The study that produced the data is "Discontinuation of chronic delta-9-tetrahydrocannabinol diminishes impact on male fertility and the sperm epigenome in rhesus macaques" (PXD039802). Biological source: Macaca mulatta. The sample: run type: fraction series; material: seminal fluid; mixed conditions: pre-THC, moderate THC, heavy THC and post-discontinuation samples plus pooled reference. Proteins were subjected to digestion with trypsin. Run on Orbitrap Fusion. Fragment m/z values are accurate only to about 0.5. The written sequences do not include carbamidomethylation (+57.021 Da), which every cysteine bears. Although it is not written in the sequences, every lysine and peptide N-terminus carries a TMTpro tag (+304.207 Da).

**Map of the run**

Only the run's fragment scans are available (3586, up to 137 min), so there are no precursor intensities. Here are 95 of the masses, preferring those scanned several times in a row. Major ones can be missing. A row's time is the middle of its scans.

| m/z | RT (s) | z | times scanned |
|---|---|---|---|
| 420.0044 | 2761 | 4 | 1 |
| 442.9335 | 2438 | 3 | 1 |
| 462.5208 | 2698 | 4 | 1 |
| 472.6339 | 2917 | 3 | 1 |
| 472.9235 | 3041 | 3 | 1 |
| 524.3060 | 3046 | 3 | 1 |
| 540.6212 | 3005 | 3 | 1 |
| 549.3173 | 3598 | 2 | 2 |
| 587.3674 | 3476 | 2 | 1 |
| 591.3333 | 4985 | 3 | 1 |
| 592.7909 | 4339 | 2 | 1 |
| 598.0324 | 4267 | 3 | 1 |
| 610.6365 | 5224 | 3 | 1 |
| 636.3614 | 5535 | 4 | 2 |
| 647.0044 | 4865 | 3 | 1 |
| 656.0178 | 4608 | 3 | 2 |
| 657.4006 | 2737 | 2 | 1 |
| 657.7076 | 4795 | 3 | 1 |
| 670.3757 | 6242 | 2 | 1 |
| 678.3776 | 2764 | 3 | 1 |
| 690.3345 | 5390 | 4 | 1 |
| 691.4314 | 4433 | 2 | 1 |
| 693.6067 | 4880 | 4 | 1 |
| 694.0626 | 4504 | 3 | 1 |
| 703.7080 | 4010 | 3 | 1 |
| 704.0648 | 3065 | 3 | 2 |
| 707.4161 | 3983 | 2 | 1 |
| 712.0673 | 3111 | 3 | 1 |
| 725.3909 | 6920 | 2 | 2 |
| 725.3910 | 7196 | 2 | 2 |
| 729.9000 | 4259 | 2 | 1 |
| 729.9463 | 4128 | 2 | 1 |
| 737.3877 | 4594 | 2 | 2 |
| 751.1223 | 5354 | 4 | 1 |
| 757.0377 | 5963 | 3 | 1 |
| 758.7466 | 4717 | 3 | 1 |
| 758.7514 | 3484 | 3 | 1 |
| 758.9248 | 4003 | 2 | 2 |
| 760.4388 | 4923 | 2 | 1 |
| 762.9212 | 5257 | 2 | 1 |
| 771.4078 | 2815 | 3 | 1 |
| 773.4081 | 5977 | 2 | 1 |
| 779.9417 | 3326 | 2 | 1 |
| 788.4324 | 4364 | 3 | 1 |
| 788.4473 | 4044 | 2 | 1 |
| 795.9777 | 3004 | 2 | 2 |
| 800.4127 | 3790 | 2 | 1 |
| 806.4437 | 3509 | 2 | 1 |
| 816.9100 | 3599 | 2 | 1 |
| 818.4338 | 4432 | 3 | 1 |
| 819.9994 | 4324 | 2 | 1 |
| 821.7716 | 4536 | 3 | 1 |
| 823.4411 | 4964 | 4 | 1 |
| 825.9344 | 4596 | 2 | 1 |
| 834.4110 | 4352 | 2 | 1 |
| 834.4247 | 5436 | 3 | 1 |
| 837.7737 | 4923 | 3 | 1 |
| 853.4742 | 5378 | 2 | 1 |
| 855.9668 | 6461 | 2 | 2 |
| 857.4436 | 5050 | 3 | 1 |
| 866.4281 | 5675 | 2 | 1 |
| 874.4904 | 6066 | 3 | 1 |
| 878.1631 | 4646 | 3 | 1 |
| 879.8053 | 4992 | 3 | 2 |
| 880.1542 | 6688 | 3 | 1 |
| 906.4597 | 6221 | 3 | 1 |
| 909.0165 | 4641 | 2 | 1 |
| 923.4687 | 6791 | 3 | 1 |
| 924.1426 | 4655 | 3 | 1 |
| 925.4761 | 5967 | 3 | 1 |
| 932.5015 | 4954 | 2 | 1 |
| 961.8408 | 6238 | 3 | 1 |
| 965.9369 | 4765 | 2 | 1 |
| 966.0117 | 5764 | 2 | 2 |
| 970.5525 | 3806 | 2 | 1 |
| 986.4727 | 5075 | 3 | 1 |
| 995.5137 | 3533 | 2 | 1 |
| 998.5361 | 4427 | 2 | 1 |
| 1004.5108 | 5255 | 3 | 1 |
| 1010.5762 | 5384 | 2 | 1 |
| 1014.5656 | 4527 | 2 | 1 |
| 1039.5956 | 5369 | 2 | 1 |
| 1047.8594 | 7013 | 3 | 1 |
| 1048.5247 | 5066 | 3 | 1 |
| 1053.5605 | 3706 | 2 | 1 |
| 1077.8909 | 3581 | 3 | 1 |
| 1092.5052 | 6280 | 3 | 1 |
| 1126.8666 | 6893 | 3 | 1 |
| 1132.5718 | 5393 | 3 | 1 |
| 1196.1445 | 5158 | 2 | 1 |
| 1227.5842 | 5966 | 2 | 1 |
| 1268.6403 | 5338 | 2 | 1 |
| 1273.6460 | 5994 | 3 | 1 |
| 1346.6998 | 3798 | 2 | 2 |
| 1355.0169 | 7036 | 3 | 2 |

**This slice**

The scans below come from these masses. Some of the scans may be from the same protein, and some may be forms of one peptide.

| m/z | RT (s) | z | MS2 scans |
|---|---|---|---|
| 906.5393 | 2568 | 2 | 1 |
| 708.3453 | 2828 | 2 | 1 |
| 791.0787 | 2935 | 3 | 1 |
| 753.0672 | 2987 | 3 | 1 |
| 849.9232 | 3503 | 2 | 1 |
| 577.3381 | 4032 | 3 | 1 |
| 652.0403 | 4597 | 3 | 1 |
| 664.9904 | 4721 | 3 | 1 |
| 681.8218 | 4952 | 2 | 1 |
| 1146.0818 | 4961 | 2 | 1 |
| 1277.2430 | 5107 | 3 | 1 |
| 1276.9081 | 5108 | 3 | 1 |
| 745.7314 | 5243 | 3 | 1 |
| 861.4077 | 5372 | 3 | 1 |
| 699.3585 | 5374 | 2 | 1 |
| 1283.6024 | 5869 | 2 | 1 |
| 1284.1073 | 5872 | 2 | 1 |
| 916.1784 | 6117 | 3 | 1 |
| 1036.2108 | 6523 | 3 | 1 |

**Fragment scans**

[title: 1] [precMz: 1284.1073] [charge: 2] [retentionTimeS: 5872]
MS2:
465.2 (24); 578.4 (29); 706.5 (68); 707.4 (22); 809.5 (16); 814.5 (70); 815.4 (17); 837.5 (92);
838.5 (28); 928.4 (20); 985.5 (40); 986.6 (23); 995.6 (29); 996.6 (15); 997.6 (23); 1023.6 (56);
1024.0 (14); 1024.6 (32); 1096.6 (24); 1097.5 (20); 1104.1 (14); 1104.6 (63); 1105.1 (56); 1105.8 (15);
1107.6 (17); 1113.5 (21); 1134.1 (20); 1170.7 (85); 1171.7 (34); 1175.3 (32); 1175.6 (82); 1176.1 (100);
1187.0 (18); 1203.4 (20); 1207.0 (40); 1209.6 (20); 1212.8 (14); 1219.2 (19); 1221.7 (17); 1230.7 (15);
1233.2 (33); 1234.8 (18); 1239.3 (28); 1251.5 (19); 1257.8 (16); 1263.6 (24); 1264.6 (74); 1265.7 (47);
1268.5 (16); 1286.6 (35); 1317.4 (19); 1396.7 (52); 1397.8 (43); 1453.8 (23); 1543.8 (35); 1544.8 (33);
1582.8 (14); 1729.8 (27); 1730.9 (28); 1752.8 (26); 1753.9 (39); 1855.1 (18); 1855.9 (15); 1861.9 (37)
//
Fragment annotation: 814.5 y7+, 928.4 y8+ +N, 985.5 y9+ +G, 1113.5 y10+ +Q, 1396.7 y13+ +DPA, 1543.8 y14+ +F, 1729.8 y15+ +W, 465.2 b1+ +C, 578.4 b2+ +I, 706.5 b3+ +Q, 837.5 b4+ +M, 1023.6 b5+ +W, 1170.7 b6+ +F, 1453.8 b9+ +DPA, 1752.8 b12+ +QGN, 1096.6 y10-NH3+, 1263.6 y12-H2O+, 1268.5 b7-NH3+, 809.5 a4+, 995.6 a5+, 707.4 b3+ 13C, 815.4 y7+ 13C, 838.5 b4+ 13C, 986.6 y9+ 13C, 1097.5 y10-NH3+ 13C, 1171.7 b6+ 13C, 1397.8 y13+ 13C, 1544.8 y14+ 13C, 1730.9 y15+ 13C
Top candidate: CIQMWFDPAQGNPNEEVAR picked at isotope +1
Confidence: speculative, 35%
Alternative assignments: CIQ(+0.98)MWFDPAQGNPNEEVAR - speculative, 15%; CIQMWFDPAQ(+0.98)GNPNEEVAR - speculative, 5%; another sequence or form - tentative, 45%
Protein: Folate receptor alpha (FOLR1, F7BP60), if the peptide is right

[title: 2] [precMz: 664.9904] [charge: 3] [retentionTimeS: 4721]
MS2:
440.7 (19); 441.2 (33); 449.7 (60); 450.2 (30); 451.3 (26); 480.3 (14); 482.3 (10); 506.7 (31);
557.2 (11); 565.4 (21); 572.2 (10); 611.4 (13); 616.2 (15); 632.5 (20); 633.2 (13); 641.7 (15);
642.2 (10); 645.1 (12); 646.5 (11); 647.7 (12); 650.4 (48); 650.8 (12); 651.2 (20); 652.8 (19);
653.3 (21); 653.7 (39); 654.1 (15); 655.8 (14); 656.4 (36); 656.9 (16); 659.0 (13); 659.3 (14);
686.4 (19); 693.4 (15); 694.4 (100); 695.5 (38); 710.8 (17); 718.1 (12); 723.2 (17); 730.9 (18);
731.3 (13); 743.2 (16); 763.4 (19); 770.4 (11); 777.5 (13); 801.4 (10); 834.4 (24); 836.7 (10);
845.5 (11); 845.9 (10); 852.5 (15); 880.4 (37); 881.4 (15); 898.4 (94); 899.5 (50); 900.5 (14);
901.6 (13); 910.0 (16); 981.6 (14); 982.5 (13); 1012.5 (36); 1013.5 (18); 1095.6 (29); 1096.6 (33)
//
Fragment annotation: 441.2 y3+ +HER, 572.2 y4+ +M, 686.4 y5+ +N, 801.4 y6+ +D, 898.4 y7+ +P, 449.7 y7++, 1012.5 y8+ +N, 506.7 y8++, 557.2 y9++ +T, 650.4 y10++ +W, 565.4 b2+ +FI, 694.4 b3+ +E, 880.4 b4+ +W, 981.6 b5+ +T, 1095.6 b6+ +N, 845.5 b11++, 910.0 b12++ +E, 852.5 a4+, 659.3 parent-H2O+++, 695.5 b3+ 13C, 881.4 b4+ 13C, 899.5 y7+ 13C, 1013.5 y8+ 13C
Top candidate: FIEWTNPDNMHER
Confidence: firm, 99%
Alternative assignments: -
Protein: Serpin B6 (LOC702046, A0A5F7Z7I9)

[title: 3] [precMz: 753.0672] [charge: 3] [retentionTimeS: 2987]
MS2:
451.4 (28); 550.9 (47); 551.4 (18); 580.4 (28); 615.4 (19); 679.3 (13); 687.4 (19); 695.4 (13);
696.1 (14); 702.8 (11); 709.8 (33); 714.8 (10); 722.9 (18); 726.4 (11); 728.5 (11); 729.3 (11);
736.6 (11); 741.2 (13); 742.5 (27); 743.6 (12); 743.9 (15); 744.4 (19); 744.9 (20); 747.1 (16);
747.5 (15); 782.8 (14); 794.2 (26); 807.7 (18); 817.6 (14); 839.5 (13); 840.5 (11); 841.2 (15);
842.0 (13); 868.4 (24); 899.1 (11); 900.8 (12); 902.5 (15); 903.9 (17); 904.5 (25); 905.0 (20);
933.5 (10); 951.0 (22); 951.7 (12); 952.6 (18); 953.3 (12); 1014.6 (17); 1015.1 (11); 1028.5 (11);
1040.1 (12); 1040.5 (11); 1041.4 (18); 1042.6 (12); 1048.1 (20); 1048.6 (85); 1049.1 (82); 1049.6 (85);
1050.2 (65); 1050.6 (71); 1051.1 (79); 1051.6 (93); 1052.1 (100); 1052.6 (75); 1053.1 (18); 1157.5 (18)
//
Fragment annotation: 451.4 y1+ +K, 580.4 y2+ +E, 868.4 y4+ +CQ, 1028.5 y5+ +C, 1157.5 y6+ +E, 933.5 y9++ +KFE, 550.9 b4++, 615.4 b5++ +E, 695.4 b6++ +C, 839.5 b8++ +CQ, 903.9 b9++ +E
Top candidate: SKFEECCQEK
Confidence: fair, 65%
Alternative assignments: another sequence or form - speculative, 35%
Protein: Vitamin D-binding protein (GC, F6WR51), if the peptide is right

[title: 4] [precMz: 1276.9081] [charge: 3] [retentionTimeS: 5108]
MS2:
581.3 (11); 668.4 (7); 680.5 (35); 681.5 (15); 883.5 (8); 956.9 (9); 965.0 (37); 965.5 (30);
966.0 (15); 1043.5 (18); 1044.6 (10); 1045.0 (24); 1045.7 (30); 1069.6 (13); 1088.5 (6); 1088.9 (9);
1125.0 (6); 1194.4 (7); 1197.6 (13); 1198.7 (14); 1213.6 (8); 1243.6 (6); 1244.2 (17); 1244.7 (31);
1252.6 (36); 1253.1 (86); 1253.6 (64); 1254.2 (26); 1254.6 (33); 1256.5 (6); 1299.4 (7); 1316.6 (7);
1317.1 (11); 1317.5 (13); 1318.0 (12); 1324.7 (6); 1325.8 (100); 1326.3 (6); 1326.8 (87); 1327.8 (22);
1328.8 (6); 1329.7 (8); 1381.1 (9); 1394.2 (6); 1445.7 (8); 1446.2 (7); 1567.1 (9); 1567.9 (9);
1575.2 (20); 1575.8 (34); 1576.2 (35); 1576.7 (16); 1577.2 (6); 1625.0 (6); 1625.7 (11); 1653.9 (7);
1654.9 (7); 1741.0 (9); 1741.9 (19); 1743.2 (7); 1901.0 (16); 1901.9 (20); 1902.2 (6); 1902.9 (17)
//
Fragment annotation: 668.4 y3+ +GCK, 883.5 y5+ +TN, 1043.5 y6+ +C, 1213.6 y8+ +GL, 965.0 y14++, 1045.0 y15++ +C, 1088.9 y16++ +S, 1252.6 y19++ +PCA, 1316.6 y21++ +GA, 1575.2 y25++, 1625.0 y26++ +V, 581.3 b2+ +LY, 680.5 b3+ +V, 1069.6 b6+ +PYE, 1197.6 b7+ +Q, 1325.8 b9+ +GA, 1653.9 b12+ +PCA, 1741.0 b13+ +S, 1901.0 b14+ +C, 1243.6 y19-H2O++, 681.5 b3+ 13C, 1044.6 y6+ 13C, 1654.9 b12+ 13C, 1901.9 b14+ 13C
Top candidate: LYVPYEQGAPCASCPNNCDDGLCTNGCK
Confidence: firm, 99%
Alternative assignments: -
Protein: Cysteine rich secretory protein 3 (CRISP3, F7FY55)

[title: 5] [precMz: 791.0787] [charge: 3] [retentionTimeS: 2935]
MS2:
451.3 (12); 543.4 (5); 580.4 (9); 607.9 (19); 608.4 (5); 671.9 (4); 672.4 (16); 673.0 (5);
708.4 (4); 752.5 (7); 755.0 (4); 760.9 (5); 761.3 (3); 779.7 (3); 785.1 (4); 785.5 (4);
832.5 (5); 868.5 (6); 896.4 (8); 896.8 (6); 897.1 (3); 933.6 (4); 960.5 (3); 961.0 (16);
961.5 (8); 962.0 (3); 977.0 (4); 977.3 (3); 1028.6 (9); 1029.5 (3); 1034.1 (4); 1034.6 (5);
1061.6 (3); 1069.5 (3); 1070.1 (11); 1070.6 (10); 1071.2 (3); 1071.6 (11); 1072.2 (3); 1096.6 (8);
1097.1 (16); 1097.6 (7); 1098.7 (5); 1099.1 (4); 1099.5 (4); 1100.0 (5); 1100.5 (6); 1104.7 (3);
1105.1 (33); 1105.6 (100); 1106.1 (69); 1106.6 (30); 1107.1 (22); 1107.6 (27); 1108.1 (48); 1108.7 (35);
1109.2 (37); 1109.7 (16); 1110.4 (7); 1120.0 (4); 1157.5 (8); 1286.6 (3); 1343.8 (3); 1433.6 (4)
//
Fragment annotation: 451.3 y1+ +K, 580.4 y2+ +E, 708.4 y3+ +Q, 868.5 y4+ +C, 1028.6 y5+ +C, 1157.5 y6+ +E, 1286.6 y7+ +E, 1433.6 y8+ +F, 933.6 y9++ +K, 977.0 y10++ +S, 543.4 b4++, 607.9 b5++ +E, 1343.8 b6+ +E, 672.4 b6++, 752.5 b7++ +C, 832.5 b8++ +C, 896.4 b9++ +Q, 961.0 b10++ +E, 1029.5 y5+ 13C
Top candidate: NSKFEECCQEK
Confidence: good, 90%
Alternative assignments: -
Protein: Vitamin D-binding protein (GC, F6WR51)

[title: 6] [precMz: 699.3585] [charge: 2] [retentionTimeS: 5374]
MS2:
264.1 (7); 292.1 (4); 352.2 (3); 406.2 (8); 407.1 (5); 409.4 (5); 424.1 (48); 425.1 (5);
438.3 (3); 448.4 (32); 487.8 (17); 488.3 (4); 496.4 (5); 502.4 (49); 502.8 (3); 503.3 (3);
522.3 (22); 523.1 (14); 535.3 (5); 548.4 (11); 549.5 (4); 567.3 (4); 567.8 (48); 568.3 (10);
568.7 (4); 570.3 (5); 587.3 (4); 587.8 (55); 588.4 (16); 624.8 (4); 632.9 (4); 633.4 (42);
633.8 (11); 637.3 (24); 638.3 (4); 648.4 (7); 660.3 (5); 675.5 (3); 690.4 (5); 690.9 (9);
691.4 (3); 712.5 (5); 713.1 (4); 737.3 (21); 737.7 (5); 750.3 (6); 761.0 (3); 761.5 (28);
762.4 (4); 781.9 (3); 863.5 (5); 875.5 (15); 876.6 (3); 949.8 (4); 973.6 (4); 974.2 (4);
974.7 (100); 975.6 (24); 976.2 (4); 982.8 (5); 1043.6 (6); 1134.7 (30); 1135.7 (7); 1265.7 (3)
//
Fragment annotation: 264.1 y2+ +MN, 424.1 y3+ +C, 637.3 y5+ +NV, 750.3 y6+ +L, 863.5 y7+ +L, 535.3 b2+ +TE, 648.4 b3+ +L, 761.5 b4+ +L, 875.5 b5+ +N, 974.7 b6+ +V, 1134.7 b7+ +C, 1265.7 b8+ +M, 690.4 parent-H2O++, 425.1 y3+ 13C, 638.3 y5+ 13C, 762.4 b4+ 13C, 876.6 b5+ 13C, 975.6 b6+ 13C, 1135.7 b7+ 13C
Top candidate: TELLNVCMN
Confidence: firm, 99%
Alternative assignments: -
Protein: Folate receptor alpha (FOLR1, F7BP60)

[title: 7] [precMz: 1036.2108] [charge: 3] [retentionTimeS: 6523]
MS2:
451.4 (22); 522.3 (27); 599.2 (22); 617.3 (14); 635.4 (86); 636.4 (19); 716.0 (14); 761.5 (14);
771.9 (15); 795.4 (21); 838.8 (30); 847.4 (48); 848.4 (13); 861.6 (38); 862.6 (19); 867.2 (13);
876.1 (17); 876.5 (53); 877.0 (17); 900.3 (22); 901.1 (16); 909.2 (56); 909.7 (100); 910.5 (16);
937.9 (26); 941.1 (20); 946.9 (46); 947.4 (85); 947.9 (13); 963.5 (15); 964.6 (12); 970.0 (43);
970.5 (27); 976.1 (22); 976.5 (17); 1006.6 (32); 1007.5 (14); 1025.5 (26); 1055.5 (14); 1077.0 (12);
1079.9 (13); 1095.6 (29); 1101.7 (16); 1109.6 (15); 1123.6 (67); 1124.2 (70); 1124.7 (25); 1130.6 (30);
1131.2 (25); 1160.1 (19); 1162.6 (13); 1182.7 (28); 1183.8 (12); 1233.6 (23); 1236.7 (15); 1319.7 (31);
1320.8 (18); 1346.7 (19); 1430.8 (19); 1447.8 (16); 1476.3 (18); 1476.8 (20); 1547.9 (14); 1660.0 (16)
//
Fragment annotation: 861.6 y8+, 1095.6 y10+ +PH, 1182.7 y11+ +S, 1319.7 y12+ +H, 1660.0 y15+ +IVQ, 937.9 y17++ +IT, 1130.6 y21++, 1236.7 y23++ +PD, 522.3 b2+ +GC, 635.4 b3+ +I, 847.4 b5+ +PD, 1162.6 b8+ +GEE, 1233.6 b9+ +A, 1346.7 b10+ +I, 1006.6 b16++, 1055.5 b17++ +P, 1123.6 b18++ +H, 909.2 b23+++, 946.9 b24+++ +I, 976.1 b25+++ +S, 617.3 b3-H2O+ or b9++, 876.5 b22+++ or a6+, 1447.8 y13+ or b11+, 636.4 b3+ 13C, 848.4 b5+ 13C, 862.6 y8+ 13C, 1183.8 y11+ 13C, 1320.8 y12+ 13C
Top candidate: GCIPDGEEAITIVQHSPHPGLIVISY
Confidence: firm, 99%
Alternative assignments: -
Protein: UPAR/Ly6 domain-containing protein (EGK_10689, G7NM75)

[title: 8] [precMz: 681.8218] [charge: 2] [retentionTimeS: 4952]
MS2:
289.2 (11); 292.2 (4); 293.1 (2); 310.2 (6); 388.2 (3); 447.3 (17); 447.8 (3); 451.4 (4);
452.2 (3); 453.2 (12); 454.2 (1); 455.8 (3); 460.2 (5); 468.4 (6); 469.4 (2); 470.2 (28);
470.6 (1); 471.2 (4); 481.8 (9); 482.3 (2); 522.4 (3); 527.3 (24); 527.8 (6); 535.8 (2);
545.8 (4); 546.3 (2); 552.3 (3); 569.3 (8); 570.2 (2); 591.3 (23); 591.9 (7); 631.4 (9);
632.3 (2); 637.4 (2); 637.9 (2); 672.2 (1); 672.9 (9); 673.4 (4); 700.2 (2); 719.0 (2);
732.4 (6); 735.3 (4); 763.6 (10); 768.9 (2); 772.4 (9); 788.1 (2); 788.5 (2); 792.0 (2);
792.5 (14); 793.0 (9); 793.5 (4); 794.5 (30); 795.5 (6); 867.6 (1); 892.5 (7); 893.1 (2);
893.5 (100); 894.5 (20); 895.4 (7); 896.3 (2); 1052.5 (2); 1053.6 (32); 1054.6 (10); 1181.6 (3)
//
Fragment annotation: 310.2 y2+ +QY, 470.2 y3+ +C, 569.3 y4+ +V, 732.4 y5+ +Y, 468.4 b1+ +Y, 631.4 b2+ +Y, 794.5 b3+ +Y, 893.5 b4+ +V, 1053.6 b5+ +C, 1181.6 b6+ +Q, 292.2 y2-H2O+, 453.2 y3-NH3+, 552.3 y4-NH3+, 672.9 parent-H2O++, 454.2 y3-NH3+ 13C, 469.4 b1+ 13C, 570.2 y4+ 13C, 632.3 b2+ 13C, 795.5 b3+ 13C, 894.5 b4+ 13C, 1054.6 b5+ 13C
Top candidate: YYYVCQY
Confidence: firm, 99%
Alternative assignments: -
Protein: Cysteine rich secretory protein 3 (CRISP3, F7FY55)

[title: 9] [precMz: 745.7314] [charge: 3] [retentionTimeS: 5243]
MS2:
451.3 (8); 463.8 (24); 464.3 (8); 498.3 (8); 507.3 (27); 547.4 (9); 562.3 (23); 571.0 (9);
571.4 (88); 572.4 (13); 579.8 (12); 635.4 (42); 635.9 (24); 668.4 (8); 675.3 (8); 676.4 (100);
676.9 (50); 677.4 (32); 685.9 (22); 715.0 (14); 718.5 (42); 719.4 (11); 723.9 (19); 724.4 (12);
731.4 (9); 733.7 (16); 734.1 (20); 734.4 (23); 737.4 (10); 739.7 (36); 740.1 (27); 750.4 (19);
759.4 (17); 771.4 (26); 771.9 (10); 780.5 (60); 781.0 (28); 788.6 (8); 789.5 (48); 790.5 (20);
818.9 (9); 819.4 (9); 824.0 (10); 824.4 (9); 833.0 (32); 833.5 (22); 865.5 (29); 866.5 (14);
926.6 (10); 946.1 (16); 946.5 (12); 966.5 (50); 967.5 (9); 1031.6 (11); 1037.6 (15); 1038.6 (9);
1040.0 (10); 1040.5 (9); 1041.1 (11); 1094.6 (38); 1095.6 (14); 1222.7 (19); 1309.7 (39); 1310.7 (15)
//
Fragment annotation: 571.4 y5+, 718.5 y6+ +F, 865.5 y7+ +F, 966.5 y8+ +T, 1094.6 y9+ +Q, 1222.7 y10+ +Q, 1309.7 y11+ +S, 723.9 y12++ +H, 780.5 y13++ +L, 547.4 b2+ +LE, 676.4 b3+ +E, 789.5 b4+ +L, 926.6 b5+ +H, 463.8 b5++, 507.3 b6++ +S, 635.4 b8++ +QQ, 685.9 b9++ +T, 759.4 b10++ +F, 833.0 b11++ +F, 946.1 b13++ +PE, 498.3 b6-H2O++, 676.9 b9-H2O++, 750.4 b10-H2O++, 824.0 b11-H2O++, 771.4 b4-H2O+ or y13-H2O++, 739.7 parent-H2O+++, 572.4 y5+ 13C, 719.4 y6+ 13C, 790.5 b4+ 13C, 866.5 y7+ 13C, 967.5 y8+ 13C, 1095.6 y9+ 13C, 1310.7 y11+ 13C
Top candidate: LEELHSQQTFFPEGLR
Confidence: firm, 99%
Alternative assignments: -
Protein: Hexosyltransferase (B3GALT5, F7F9E6)

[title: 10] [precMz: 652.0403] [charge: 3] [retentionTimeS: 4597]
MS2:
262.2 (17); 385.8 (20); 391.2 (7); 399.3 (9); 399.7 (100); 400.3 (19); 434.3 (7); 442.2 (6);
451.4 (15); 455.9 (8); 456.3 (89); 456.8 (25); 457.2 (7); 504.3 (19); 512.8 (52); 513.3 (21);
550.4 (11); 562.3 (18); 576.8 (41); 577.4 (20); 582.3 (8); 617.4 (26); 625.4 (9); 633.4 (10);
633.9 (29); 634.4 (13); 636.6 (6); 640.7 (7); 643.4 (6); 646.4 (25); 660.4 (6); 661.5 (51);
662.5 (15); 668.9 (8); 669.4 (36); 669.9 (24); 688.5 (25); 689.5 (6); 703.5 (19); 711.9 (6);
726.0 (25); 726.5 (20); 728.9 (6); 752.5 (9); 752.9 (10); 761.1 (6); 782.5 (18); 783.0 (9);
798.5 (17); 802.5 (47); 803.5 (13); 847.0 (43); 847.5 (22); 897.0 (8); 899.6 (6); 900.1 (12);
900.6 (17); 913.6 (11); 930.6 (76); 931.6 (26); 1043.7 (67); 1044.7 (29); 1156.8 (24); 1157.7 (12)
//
Fragment annotation: 262.2 y2+ +SR, 391.2 y3+ +E, 504.3 y4+ +I, 617.4 y5+ +I, 688.5 y6+ +A, 802.5 y7+ +N, 930.6 y8+ +Q, 1043.7 y9+ +I, 1156.8 y10+ +L, 761.1 y13++ +QVH, 434.3 b1+ +E, 562.3 b2+ +Q, 661.5 b3+ +V, 798.5 b4+ +H, 399.7 b4++, 456.3 b5++ +L, 512.8 b6++ +I, 576.8 b7++ +Q, 633.9 b8++ +N, 669.4 b9++ +A, 726.0 b10++ +I, 782.5 b11++ +I, 847.0 b12++ +E, 913.6 y8-NH3+, 643.4 b3-H2O+, 660.4 b9-H2O++, 633.4 a3+, 646.4 parent-H2O+++, 662.5 b3+ 13C, 689.5 y6+ 13C, 803.5 y7+ 13C, 931.6 y8+ 13C, 1044.7 y9+ 13C, 1157.7 y10+ 13C
Top candidate: EQVHLIQNAIIESR
Confidence: firm, 99%
Alternative assignments: -
Protein: IZUMO family member 4 (IZUMO4, F6RDJ1)

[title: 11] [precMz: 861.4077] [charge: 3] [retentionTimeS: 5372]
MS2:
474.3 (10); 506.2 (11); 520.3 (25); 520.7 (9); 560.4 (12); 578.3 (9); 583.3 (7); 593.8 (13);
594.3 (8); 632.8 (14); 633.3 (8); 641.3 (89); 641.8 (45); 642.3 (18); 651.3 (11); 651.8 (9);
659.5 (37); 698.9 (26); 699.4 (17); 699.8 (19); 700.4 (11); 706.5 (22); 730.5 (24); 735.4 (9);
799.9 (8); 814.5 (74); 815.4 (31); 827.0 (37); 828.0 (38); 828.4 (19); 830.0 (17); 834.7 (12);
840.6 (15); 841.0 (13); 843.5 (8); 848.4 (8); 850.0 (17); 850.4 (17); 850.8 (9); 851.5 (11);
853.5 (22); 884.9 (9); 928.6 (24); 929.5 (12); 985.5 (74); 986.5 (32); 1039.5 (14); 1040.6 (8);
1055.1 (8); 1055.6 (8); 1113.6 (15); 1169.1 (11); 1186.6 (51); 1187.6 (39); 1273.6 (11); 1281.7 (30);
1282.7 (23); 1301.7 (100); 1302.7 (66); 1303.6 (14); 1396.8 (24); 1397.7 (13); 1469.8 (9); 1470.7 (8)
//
Fragment annotation: 474.3 y4+, 814.5 y7+ +PNE, 928.6 y8+ +N, 985.5 y9+ +G, 1113.6 y10+ +Q, 1281.7 y12+ +PA, 641.3 y12++, 1396.8 y13+ +D, 698.9 y13++, 578.3 b2+ +CI, 706.5 b3+ +Q, 853.5 b4+ +M(+15.99), 1039.5 b5+ +W, 1186.6 b6+ +F, 1301.7 b7+ +D, 1469.8 b9+ +PA, 735.4 b9++, 799.9 b10++ +Q, 828.0 b11++ +G, 884.9 b12++ +N, 1055.1 b15++ +PNE, 1169.1 b17++ +EV, 560.4 b2-H2O+, 815.4 y7+ 13C, 929.5 y8+ 13C, 986.5 y9+ 13C, 1040.6 b5+ 13C, 1187.6 b6+ 13C, 1282.7 y12+ 13C, 1302.7 b7+ 13C, 1397.7 y13+ 13C, 1470.7 b9+ 13C
Top candidate: CIQM(+15.99)WFDPAQGNPNEEVAR
Confidence: firm, 99%
Alternative assignments: -
Protein: Folate receptor alpha (FOLR1, F7BP60)

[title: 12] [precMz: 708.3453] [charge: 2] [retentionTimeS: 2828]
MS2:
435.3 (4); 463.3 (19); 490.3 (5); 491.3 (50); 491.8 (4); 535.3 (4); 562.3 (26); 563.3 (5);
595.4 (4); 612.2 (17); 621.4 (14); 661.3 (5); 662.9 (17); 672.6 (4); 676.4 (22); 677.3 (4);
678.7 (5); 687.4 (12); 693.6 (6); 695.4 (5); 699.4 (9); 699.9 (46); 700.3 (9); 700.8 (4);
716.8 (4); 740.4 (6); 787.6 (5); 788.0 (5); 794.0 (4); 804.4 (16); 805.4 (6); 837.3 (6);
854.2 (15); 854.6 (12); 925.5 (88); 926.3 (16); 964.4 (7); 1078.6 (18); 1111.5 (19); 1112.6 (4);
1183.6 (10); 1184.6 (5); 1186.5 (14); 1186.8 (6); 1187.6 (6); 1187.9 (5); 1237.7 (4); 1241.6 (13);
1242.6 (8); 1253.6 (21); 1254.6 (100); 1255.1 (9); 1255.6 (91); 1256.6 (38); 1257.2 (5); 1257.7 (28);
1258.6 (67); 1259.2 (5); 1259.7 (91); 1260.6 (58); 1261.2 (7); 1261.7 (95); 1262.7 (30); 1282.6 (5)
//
Fragment annotation: 612.2 y4+, 740.4 y5+ +Q, 854.2 y6+ +N, 925.5 y7+ +A, 491.3 b1+ +W, 562.3 b2+ +A, 676.4 b3+ +N, 804.4 b4+ +Q, 964.4 b5+ +C, 1078.6 b6+ +N, 1241.6 b7+ +Y, 435.3 y3-NH3+, 837.3 y6-NH3+, 463.3 a1+, 699.4 parent-H2O++, 563.3 b2+ 13C, 677.3 b3+ 13C, 805.4 b4+ 13C, 926.3 y7+ 13C, 1242.6 b7+ 13C
Top candidate: WANQCNYR
Confidence: firm, 99%
Alternative assignments: -
Protein: Cysteine rich secretory protein 3 (CRISP3, F7FY55)

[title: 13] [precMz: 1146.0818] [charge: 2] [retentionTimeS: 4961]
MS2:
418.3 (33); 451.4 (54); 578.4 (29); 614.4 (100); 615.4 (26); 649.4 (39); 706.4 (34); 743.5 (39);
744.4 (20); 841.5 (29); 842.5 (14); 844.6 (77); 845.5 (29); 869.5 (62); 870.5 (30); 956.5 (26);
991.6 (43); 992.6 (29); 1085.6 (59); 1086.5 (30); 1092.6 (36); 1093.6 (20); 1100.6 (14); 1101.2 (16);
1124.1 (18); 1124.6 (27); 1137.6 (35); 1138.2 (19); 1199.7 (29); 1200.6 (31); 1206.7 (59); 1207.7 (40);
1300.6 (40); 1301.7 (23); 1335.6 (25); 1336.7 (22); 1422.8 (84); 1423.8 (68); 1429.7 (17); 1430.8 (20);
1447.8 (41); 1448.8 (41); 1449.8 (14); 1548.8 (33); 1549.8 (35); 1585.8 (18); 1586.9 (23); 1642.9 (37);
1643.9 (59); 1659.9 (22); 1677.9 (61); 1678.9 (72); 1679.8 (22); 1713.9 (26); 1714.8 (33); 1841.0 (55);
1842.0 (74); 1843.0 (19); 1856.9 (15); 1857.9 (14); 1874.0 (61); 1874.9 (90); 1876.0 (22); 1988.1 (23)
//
Fragment annotation: 451.4 y1+ +K, 614.4 y2+ +Y, 743.5 y3+ +E, 844.6 y4+ +T, 991.6 y5+ +F, 1092.6 y6+ +T, 1206.7 y7+ +N, 1335.6 y8+ +E, 1422.8 y9+ +S, 1585.8 y10+ +Y, 1642.9 y11+ +G, 1713.9 y12+ +A, 1874.0 y13+ +C, 418.3 b1+ +L, 578.4 b2+ +C, 649.4 b3+ +A, 706.4 b4+ +G, 869.5 b5+ +Y, 956.5 b6+ +S, 1085.6 b7+ +E, 1199.7 b8+ +N, 1300.6 b9+ +T, 1447.8 b10+ +F, 1548.8 b11+ +T, 1677.9 b12+ +E, 1841.0 b13+ +Y, 1856.9 y13-NH3+, 1429.7 b10-H2O+, 1659.9 b12-H2O+, 841.5 a5+, 615.4 y2+ 13C, 744.4 y3+ 13C, 845.5 y4+ 13C, 870.5 b5+ 13C, 992.6 y5+ 13C, 1086.5 b7+ 13C, 1093.6 y6+ 13C, 1207.7 y7+ 13C, 1301.7 b9+ 13C, 1336.7 y8+ 13C, 1423.8 y9+ 13C, 1448.8 b10+ 13C, 1549.8 b11+ 13C, 1678.9 b12+ 13C, 1714.8 y12+ 13C, 1842.0 b13+ 13C, 1857.9 y13-NH3+ 13C
Top candidate: LCAGYSENTFTEYK
Confidence: firm, 99%
Alternative assignments: -
Protein: Vitamin D-binding protein (GC, F6WR51)

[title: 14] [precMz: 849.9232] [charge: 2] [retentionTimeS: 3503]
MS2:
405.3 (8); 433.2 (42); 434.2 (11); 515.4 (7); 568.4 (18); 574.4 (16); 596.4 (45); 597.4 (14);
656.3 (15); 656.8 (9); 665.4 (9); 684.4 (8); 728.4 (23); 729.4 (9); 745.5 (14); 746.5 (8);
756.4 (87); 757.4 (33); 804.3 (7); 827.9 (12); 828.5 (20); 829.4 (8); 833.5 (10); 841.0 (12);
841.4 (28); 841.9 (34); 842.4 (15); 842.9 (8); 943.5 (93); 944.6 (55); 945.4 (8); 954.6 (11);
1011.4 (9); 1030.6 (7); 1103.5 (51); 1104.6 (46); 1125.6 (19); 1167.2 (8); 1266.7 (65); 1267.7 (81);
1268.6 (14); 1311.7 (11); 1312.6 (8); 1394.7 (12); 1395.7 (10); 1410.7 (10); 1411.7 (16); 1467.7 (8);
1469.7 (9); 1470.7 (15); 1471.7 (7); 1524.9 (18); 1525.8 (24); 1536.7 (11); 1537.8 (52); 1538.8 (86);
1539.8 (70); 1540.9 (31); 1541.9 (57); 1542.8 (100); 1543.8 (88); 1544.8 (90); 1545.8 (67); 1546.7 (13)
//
Fragment annotation: 574.4 y4+, 745.5 y6+ +GN, 943.5 y8+ +PT, 1103.5 y9+ +C, 1266.7 y10+ +Y, 433.2 b1+ +Q, 596.4 b2+ +Y, 756.4 b3+ +C, 954.6 b5+ +PT, 1011.4 b6+ +G, 1125.6 b7+ +N, 1311.7 b8+ +W, 1410.7 b9+ +V, 1524.9 b10+ +N, 828.5 y7-H2O+, 405.3 a1+, 568.4 a2+, 728.4 a3+, 841.0 parent-H2O++, 434.2 b1+ 13C, 597.4 b2+ 13C, 746.5 y6+ 13C, 757.4 b3+ 13C, 944.6 y8+ 13C, 1312.6 b8+ 13C
Top candidate: QYCPTGNWVNR
Confidence: firm, 99%
Alternative assignments: -
Protein: Cysteine rich secretory protein 3 (CRISP3, F7FY55)

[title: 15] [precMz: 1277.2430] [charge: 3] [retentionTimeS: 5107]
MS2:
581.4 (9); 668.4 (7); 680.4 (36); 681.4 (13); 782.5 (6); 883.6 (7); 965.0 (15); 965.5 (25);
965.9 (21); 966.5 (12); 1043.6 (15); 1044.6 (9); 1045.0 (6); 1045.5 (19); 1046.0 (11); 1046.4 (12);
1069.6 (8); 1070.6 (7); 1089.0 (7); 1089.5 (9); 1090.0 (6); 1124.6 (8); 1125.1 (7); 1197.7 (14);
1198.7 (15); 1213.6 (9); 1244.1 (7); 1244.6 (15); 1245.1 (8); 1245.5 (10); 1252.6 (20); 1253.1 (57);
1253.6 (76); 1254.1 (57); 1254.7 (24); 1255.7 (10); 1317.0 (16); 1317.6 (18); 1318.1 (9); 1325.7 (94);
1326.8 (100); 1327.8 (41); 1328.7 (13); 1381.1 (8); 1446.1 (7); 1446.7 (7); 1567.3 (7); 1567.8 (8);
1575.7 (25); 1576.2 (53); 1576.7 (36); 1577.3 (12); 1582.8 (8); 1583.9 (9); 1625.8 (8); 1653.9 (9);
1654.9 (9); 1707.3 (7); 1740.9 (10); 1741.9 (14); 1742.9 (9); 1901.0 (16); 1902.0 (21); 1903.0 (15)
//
Fragment annotation: 668.4 y3+ +GCK, 782.5 y4+ +N, 883.6 y5+ +T, 1043.6 y6+ +C, 1213.6 y8+ +GL, 1328.7 y9+ +D, 965.5 y14++, 1045.5 y15++ +C, 1089.0 y16++ +S, 1124.6 y17++ +A, 1253.1 y19++ +PC, 1317.0 y21++ +GA, 1381.1 y22++ +Q, 1575.7 y25++ +PYE, 581.4 b2+ +LY, 680.4 b3+ +V, 1069.6 b6+ +PYE, 1197.7 b7+ +Q, 1325.7 b9+ +GA, 1582.8 b11+ +PC, 1653.9 b12+ +A, 1740.9 b13+ +S, 1901.0 b14+ +C, 1244.1 y19-H2O++, 681.4 b3+ 13C, 1044.6 y6+ 13C, 1070.6 b6+ 13C, 1583.9 b11+ 13C, 1654.9 b12+ 13C, 1902.0 b14+ 13C
Top candidate: LYVPYEQGAPCASCPNN(+0.98)CDDGLCTNGCK
Confidence: speculative, 35%
Alternative assignments: LYVPYEQGAPCASCPN(+0.98)NCDDGLCTNGCK - speculative, 30%; LYVPYEQGAPCASCPNNCDDGLCTNGCK picked at isotope +1 - speculative, 25%; another sequence or form - speculative, 10%
Protein: Cysteine rich secretory protein 3 (CRISP3, F7FY55)

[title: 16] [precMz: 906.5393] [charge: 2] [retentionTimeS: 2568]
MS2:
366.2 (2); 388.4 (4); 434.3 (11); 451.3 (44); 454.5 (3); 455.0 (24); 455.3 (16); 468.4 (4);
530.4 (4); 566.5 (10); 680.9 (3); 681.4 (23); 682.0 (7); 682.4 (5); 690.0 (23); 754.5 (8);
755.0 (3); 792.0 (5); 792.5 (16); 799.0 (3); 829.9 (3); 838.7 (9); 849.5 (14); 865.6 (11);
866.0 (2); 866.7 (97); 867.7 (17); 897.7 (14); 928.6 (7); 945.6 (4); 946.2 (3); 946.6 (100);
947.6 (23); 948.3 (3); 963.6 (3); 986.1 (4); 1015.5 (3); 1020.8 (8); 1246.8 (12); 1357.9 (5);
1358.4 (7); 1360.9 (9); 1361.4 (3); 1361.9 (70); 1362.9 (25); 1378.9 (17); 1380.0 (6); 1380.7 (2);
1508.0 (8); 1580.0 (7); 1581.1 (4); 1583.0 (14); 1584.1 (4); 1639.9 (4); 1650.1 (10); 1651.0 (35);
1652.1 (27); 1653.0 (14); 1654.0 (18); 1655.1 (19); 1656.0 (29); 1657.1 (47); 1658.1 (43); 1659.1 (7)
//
Fragment annotation: 451.3 y1+ +K, 566.5 y2+ +D, 792.5 y4+ +PE, 849.5 y5+ +G, 946.6 y6+ +P, 1378.9 y7+ +K, 690.0 y7++, 434.3 b1+ +E, 866.7 b2+ +K, 963.6 b3+ +P, 1020.8 b4+ +G, 1246.8 b6+ +PE, 1361.9 b7+ +D, 928.6 y6-H2O+, 1360.9 y7-H2O+, 945.6 b3-H2O+, 838.7 a2+, 897.7 parent-H2O++, 867.7 b2+ 13C, 947.6 y6+ 13C, 1362.9 b7+ 13C, 1380.0 y7+ 13C
Top candidate: EKPGPEDK
Confidence: firm, 99%
Alternative assignments: -
Protein: Folate receptor alpha (FOLR1, F7BP60)

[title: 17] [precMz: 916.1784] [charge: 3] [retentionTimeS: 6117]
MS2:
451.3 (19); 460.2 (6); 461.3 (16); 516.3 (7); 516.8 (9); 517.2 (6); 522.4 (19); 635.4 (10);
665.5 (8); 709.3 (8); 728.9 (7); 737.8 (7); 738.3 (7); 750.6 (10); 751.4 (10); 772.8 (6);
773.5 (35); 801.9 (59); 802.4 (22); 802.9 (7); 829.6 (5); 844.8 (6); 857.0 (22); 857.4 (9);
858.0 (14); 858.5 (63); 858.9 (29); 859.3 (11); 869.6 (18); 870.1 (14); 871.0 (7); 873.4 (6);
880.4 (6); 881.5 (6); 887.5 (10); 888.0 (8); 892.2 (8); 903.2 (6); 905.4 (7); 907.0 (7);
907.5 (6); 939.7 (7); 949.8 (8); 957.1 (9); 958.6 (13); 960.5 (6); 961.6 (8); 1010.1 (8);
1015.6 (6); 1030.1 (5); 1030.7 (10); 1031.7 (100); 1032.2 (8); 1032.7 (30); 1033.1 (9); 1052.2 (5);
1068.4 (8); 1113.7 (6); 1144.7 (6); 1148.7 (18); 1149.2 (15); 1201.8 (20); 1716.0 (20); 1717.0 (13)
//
Fragment annotation: 451.3 y1+ +K, 522.4 y2+ +A, 635.4 y3+ +L, 750.6 y4+ +D, 1031.7 y7+ +PAL, 516.8 y7++, 1144.7 y8+ +L, 1201.8 y9+ +G, 665.5 y11++ +GA, 1030.7 y19++, 461.3 b2+ +GV, 887.5 b6+, 958.6 b7+ +A, 709.3 b12++, 737.8 b13++ +G, 773.5 b14++ +A, 801.9 b15++ +G, 1716.0 b16+ +L, 858.5 b16++, 907.0 b17++ +P, 1148.7 b22++, 869.6 b6-H2O+, 728.9 b13-H2O++, 1717.0 b16+ 13C
Top candidate: GVPESLASGEDAGAGLPALDLAK
Confidence: firm, 99%
Alternative assignments: -
Protein: DDAH family member 2, ADMA-independent (DDAH2, F6SMQ4)

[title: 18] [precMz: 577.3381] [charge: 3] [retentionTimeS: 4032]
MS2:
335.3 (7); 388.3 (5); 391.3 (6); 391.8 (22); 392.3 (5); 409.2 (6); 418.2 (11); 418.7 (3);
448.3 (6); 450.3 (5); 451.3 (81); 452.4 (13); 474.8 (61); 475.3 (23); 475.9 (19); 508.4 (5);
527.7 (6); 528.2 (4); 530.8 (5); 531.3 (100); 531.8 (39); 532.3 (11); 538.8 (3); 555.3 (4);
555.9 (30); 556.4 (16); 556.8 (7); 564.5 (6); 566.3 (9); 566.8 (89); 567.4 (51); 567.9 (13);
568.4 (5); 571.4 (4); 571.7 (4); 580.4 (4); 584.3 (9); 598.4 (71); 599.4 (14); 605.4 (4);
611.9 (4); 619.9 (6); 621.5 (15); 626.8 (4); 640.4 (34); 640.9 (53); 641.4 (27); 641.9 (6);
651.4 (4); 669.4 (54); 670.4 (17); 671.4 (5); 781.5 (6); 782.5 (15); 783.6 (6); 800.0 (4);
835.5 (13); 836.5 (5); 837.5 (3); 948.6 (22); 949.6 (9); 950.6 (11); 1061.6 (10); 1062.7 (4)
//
Fragment annotation: 451.3 y1+ +K, 598.4 y2+ +M(+15.99), 669.4 y3+ +A, 335.3 y3++, 782.5 y4+ +L, 391.8 y4++, 448.3 y5++ +I, 835.5 b6+, 418.2 b6++, 948.6 b7+ +I, 474.8 b7++, 1061.6 b8+ +L, 531.3 b8++, 566.8 b9++ +A, 640.4 b10++ +M(+15.99), 580.4 y2-H2O+, 651.4 y3-H2O+, 409.2 b6-H2O++, 452.4 y1+ 13C, 599.4 y2+ 13C, 670.4 y3+ 13C, 783.6 y4+ 13C, 836.5 b6+ 13C, 949.6 b7+ 13C, 1062.7 b8+ 13C
Top candidate: AGTETAILAM(+15.99)K
Confidence: firm, 99%
Alternative assignments: -
Protein: UPAR/Ly6 domain-containing protein (EGK_10689, G7NM75)

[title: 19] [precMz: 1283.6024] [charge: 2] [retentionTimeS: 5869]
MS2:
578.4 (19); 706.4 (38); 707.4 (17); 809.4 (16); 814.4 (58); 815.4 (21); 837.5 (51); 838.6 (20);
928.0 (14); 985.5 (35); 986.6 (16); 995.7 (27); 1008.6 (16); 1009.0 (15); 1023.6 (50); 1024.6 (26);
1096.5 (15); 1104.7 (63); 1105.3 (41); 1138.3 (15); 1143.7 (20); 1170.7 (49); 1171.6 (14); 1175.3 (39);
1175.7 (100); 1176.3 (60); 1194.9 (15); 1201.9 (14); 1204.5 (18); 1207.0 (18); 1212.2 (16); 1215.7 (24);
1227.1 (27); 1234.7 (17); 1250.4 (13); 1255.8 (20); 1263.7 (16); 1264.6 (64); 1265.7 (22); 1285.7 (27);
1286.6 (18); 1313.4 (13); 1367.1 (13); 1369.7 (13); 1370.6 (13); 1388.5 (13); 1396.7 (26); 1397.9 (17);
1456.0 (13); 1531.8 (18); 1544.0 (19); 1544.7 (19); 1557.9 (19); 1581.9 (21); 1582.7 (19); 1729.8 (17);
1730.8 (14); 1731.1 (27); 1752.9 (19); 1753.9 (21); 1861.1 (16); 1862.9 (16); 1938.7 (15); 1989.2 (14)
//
Compared with scan 11, the neutral mass is about 16.01 Da lighter. The peaks in common include that scan's b2+, b3+, y7+, y9+ and y13+. Moved by the same mass: scan 11's b4+ to 837.5, b5+ to 1023.6, b6+ to 1170.7, b7+ to 1285.7.
Fragment annotation: 814.4 y7+, 985.5 y9+ +GN, 1396.7 y13+, 1729.8 y15+ +WF, 578.4 b2+ +CI, 706.4 b3+ +Q, 837.5 b4+ +M, 1023.6 b5+ +W, 1170.7 b6+ +F, 1285.7 b7+ +D, 1581.9 b10+ +PAQ, 1752.9 b12+ +GN, 1263.7 y12-H2O+, 1264.6 y12-NH3+, 809.4 a4+, 707.4 b3+ 13C, 815.4 y7+ 13C, 838.6 b4+ 13C, 986.6 y9+ 13C, 1024.6 b5+ 13C, 1171.6 b6+ 13C, 1265.7 y12-NH3+ 13C, 1286.6 b7+ 13C, 1397.9 y13+ 13C, 1582.7 b10+ 13C, 1730.8 y15+ 13C, 1753.9 b12+ 13C
Top candidate: CIQMWFDPAQGNPNEEVAR
Confidence: good, 90%
Alternative assignments: -
Protein: Folate receptor alpha (FOLR1, F7BP60)

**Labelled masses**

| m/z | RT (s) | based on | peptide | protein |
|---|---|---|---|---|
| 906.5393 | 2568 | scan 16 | EKPGPEDK | FOLR1 |
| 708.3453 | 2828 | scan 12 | WANQCNYR | CRISP3 |
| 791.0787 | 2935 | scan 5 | NSKFEECCQEK | Vitamin D-binding protein (F6WR51) |
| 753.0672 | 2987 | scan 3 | SKFEECCQEK (uncertain) | Vitamin D-binding protein (F6WR51), if the peptide is right |
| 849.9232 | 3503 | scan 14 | QYCPTGNWVNR | CRISP3 |
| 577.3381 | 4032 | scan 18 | AGTETAILAM(+15.99)K | UPAR/Ly6 domain-containing protein (G7NM75) |
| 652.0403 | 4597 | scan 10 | EQVHLIQNAIIESR | IZUMO4 |
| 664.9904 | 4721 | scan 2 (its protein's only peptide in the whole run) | FIEWTNPDNMHER | Serpin B6 (A0A5F7Z7I9) (rests on one peptide) |
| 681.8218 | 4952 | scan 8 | YYYVCQY | CRISP3 |
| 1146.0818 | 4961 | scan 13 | LCAGYSENTFTEYK | Vitamin D-binding protein (F6WR51) |
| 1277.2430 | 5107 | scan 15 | LYVPYEQGAPCASCPNN(+0.98)CDDGLCTNGCK (modification uncertain) | CRISP3 |
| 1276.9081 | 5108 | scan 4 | LYVPYEQGAPCASCPNNCDDGLCTNGCK | CRISP3 |
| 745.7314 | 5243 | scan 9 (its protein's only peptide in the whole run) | LEELHSQQTFFPEGLR | B3GALT5 (rests on one peptide) |
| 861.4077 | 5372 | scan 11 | CIQM(+15.99)WFDPAQGNPNEEVAR | FOLR1 |
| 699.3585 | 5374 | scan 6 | TELLNVCMN | FOLR1 |
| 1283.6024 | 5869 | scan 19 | CIQMWFDPAQGNPNEEVAR | FOLR1 |
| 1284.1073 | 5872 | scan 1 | CIQMWFDPAQGNPNEEVAR picked at isotope +1 (only a guess) | FOLR1, if the peptide is right |
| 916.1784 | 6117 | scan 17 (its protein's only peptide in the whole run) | GVPESLASGEDAGAGLPALDLAK | DDAH2 (rests on one peptide) |
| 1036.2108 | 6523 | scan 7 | GCIPDGEEAITIVQHSPHPGLIVISY | UPAR/Ly6 domain-containing protein (G7NM75) |

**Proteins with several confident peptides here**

- Scans 4, 8, 12, 14 and 15: 4 peptides of Cysteine rich secretory protein 3 (CRISP3, F7FY55). These scans cover residues 126-133 and 215-258 of its 295 residues.
- Scans 5 and 13: 2 peptides of Vitamin D-binding protein (GC, F6WR51). These scans cover residues 309-319 and 422-435 of its 509 residues. Scan 3 may belong here too.
- Scans 6, 11, 16 and 19: 3 peptides of Folate receptor alpha (FOLR1, F7BP60). These scans cover residues 31-39, 45-52 and 209-227 of its 257 residues. Scan 1 may belong here too.
- Scans 7 and 18: 2 peptides of UPAR/Ly6 domain-containing protein (EGK_10689, G7NM75). These scans cover residues 69-105 of its 258 residues.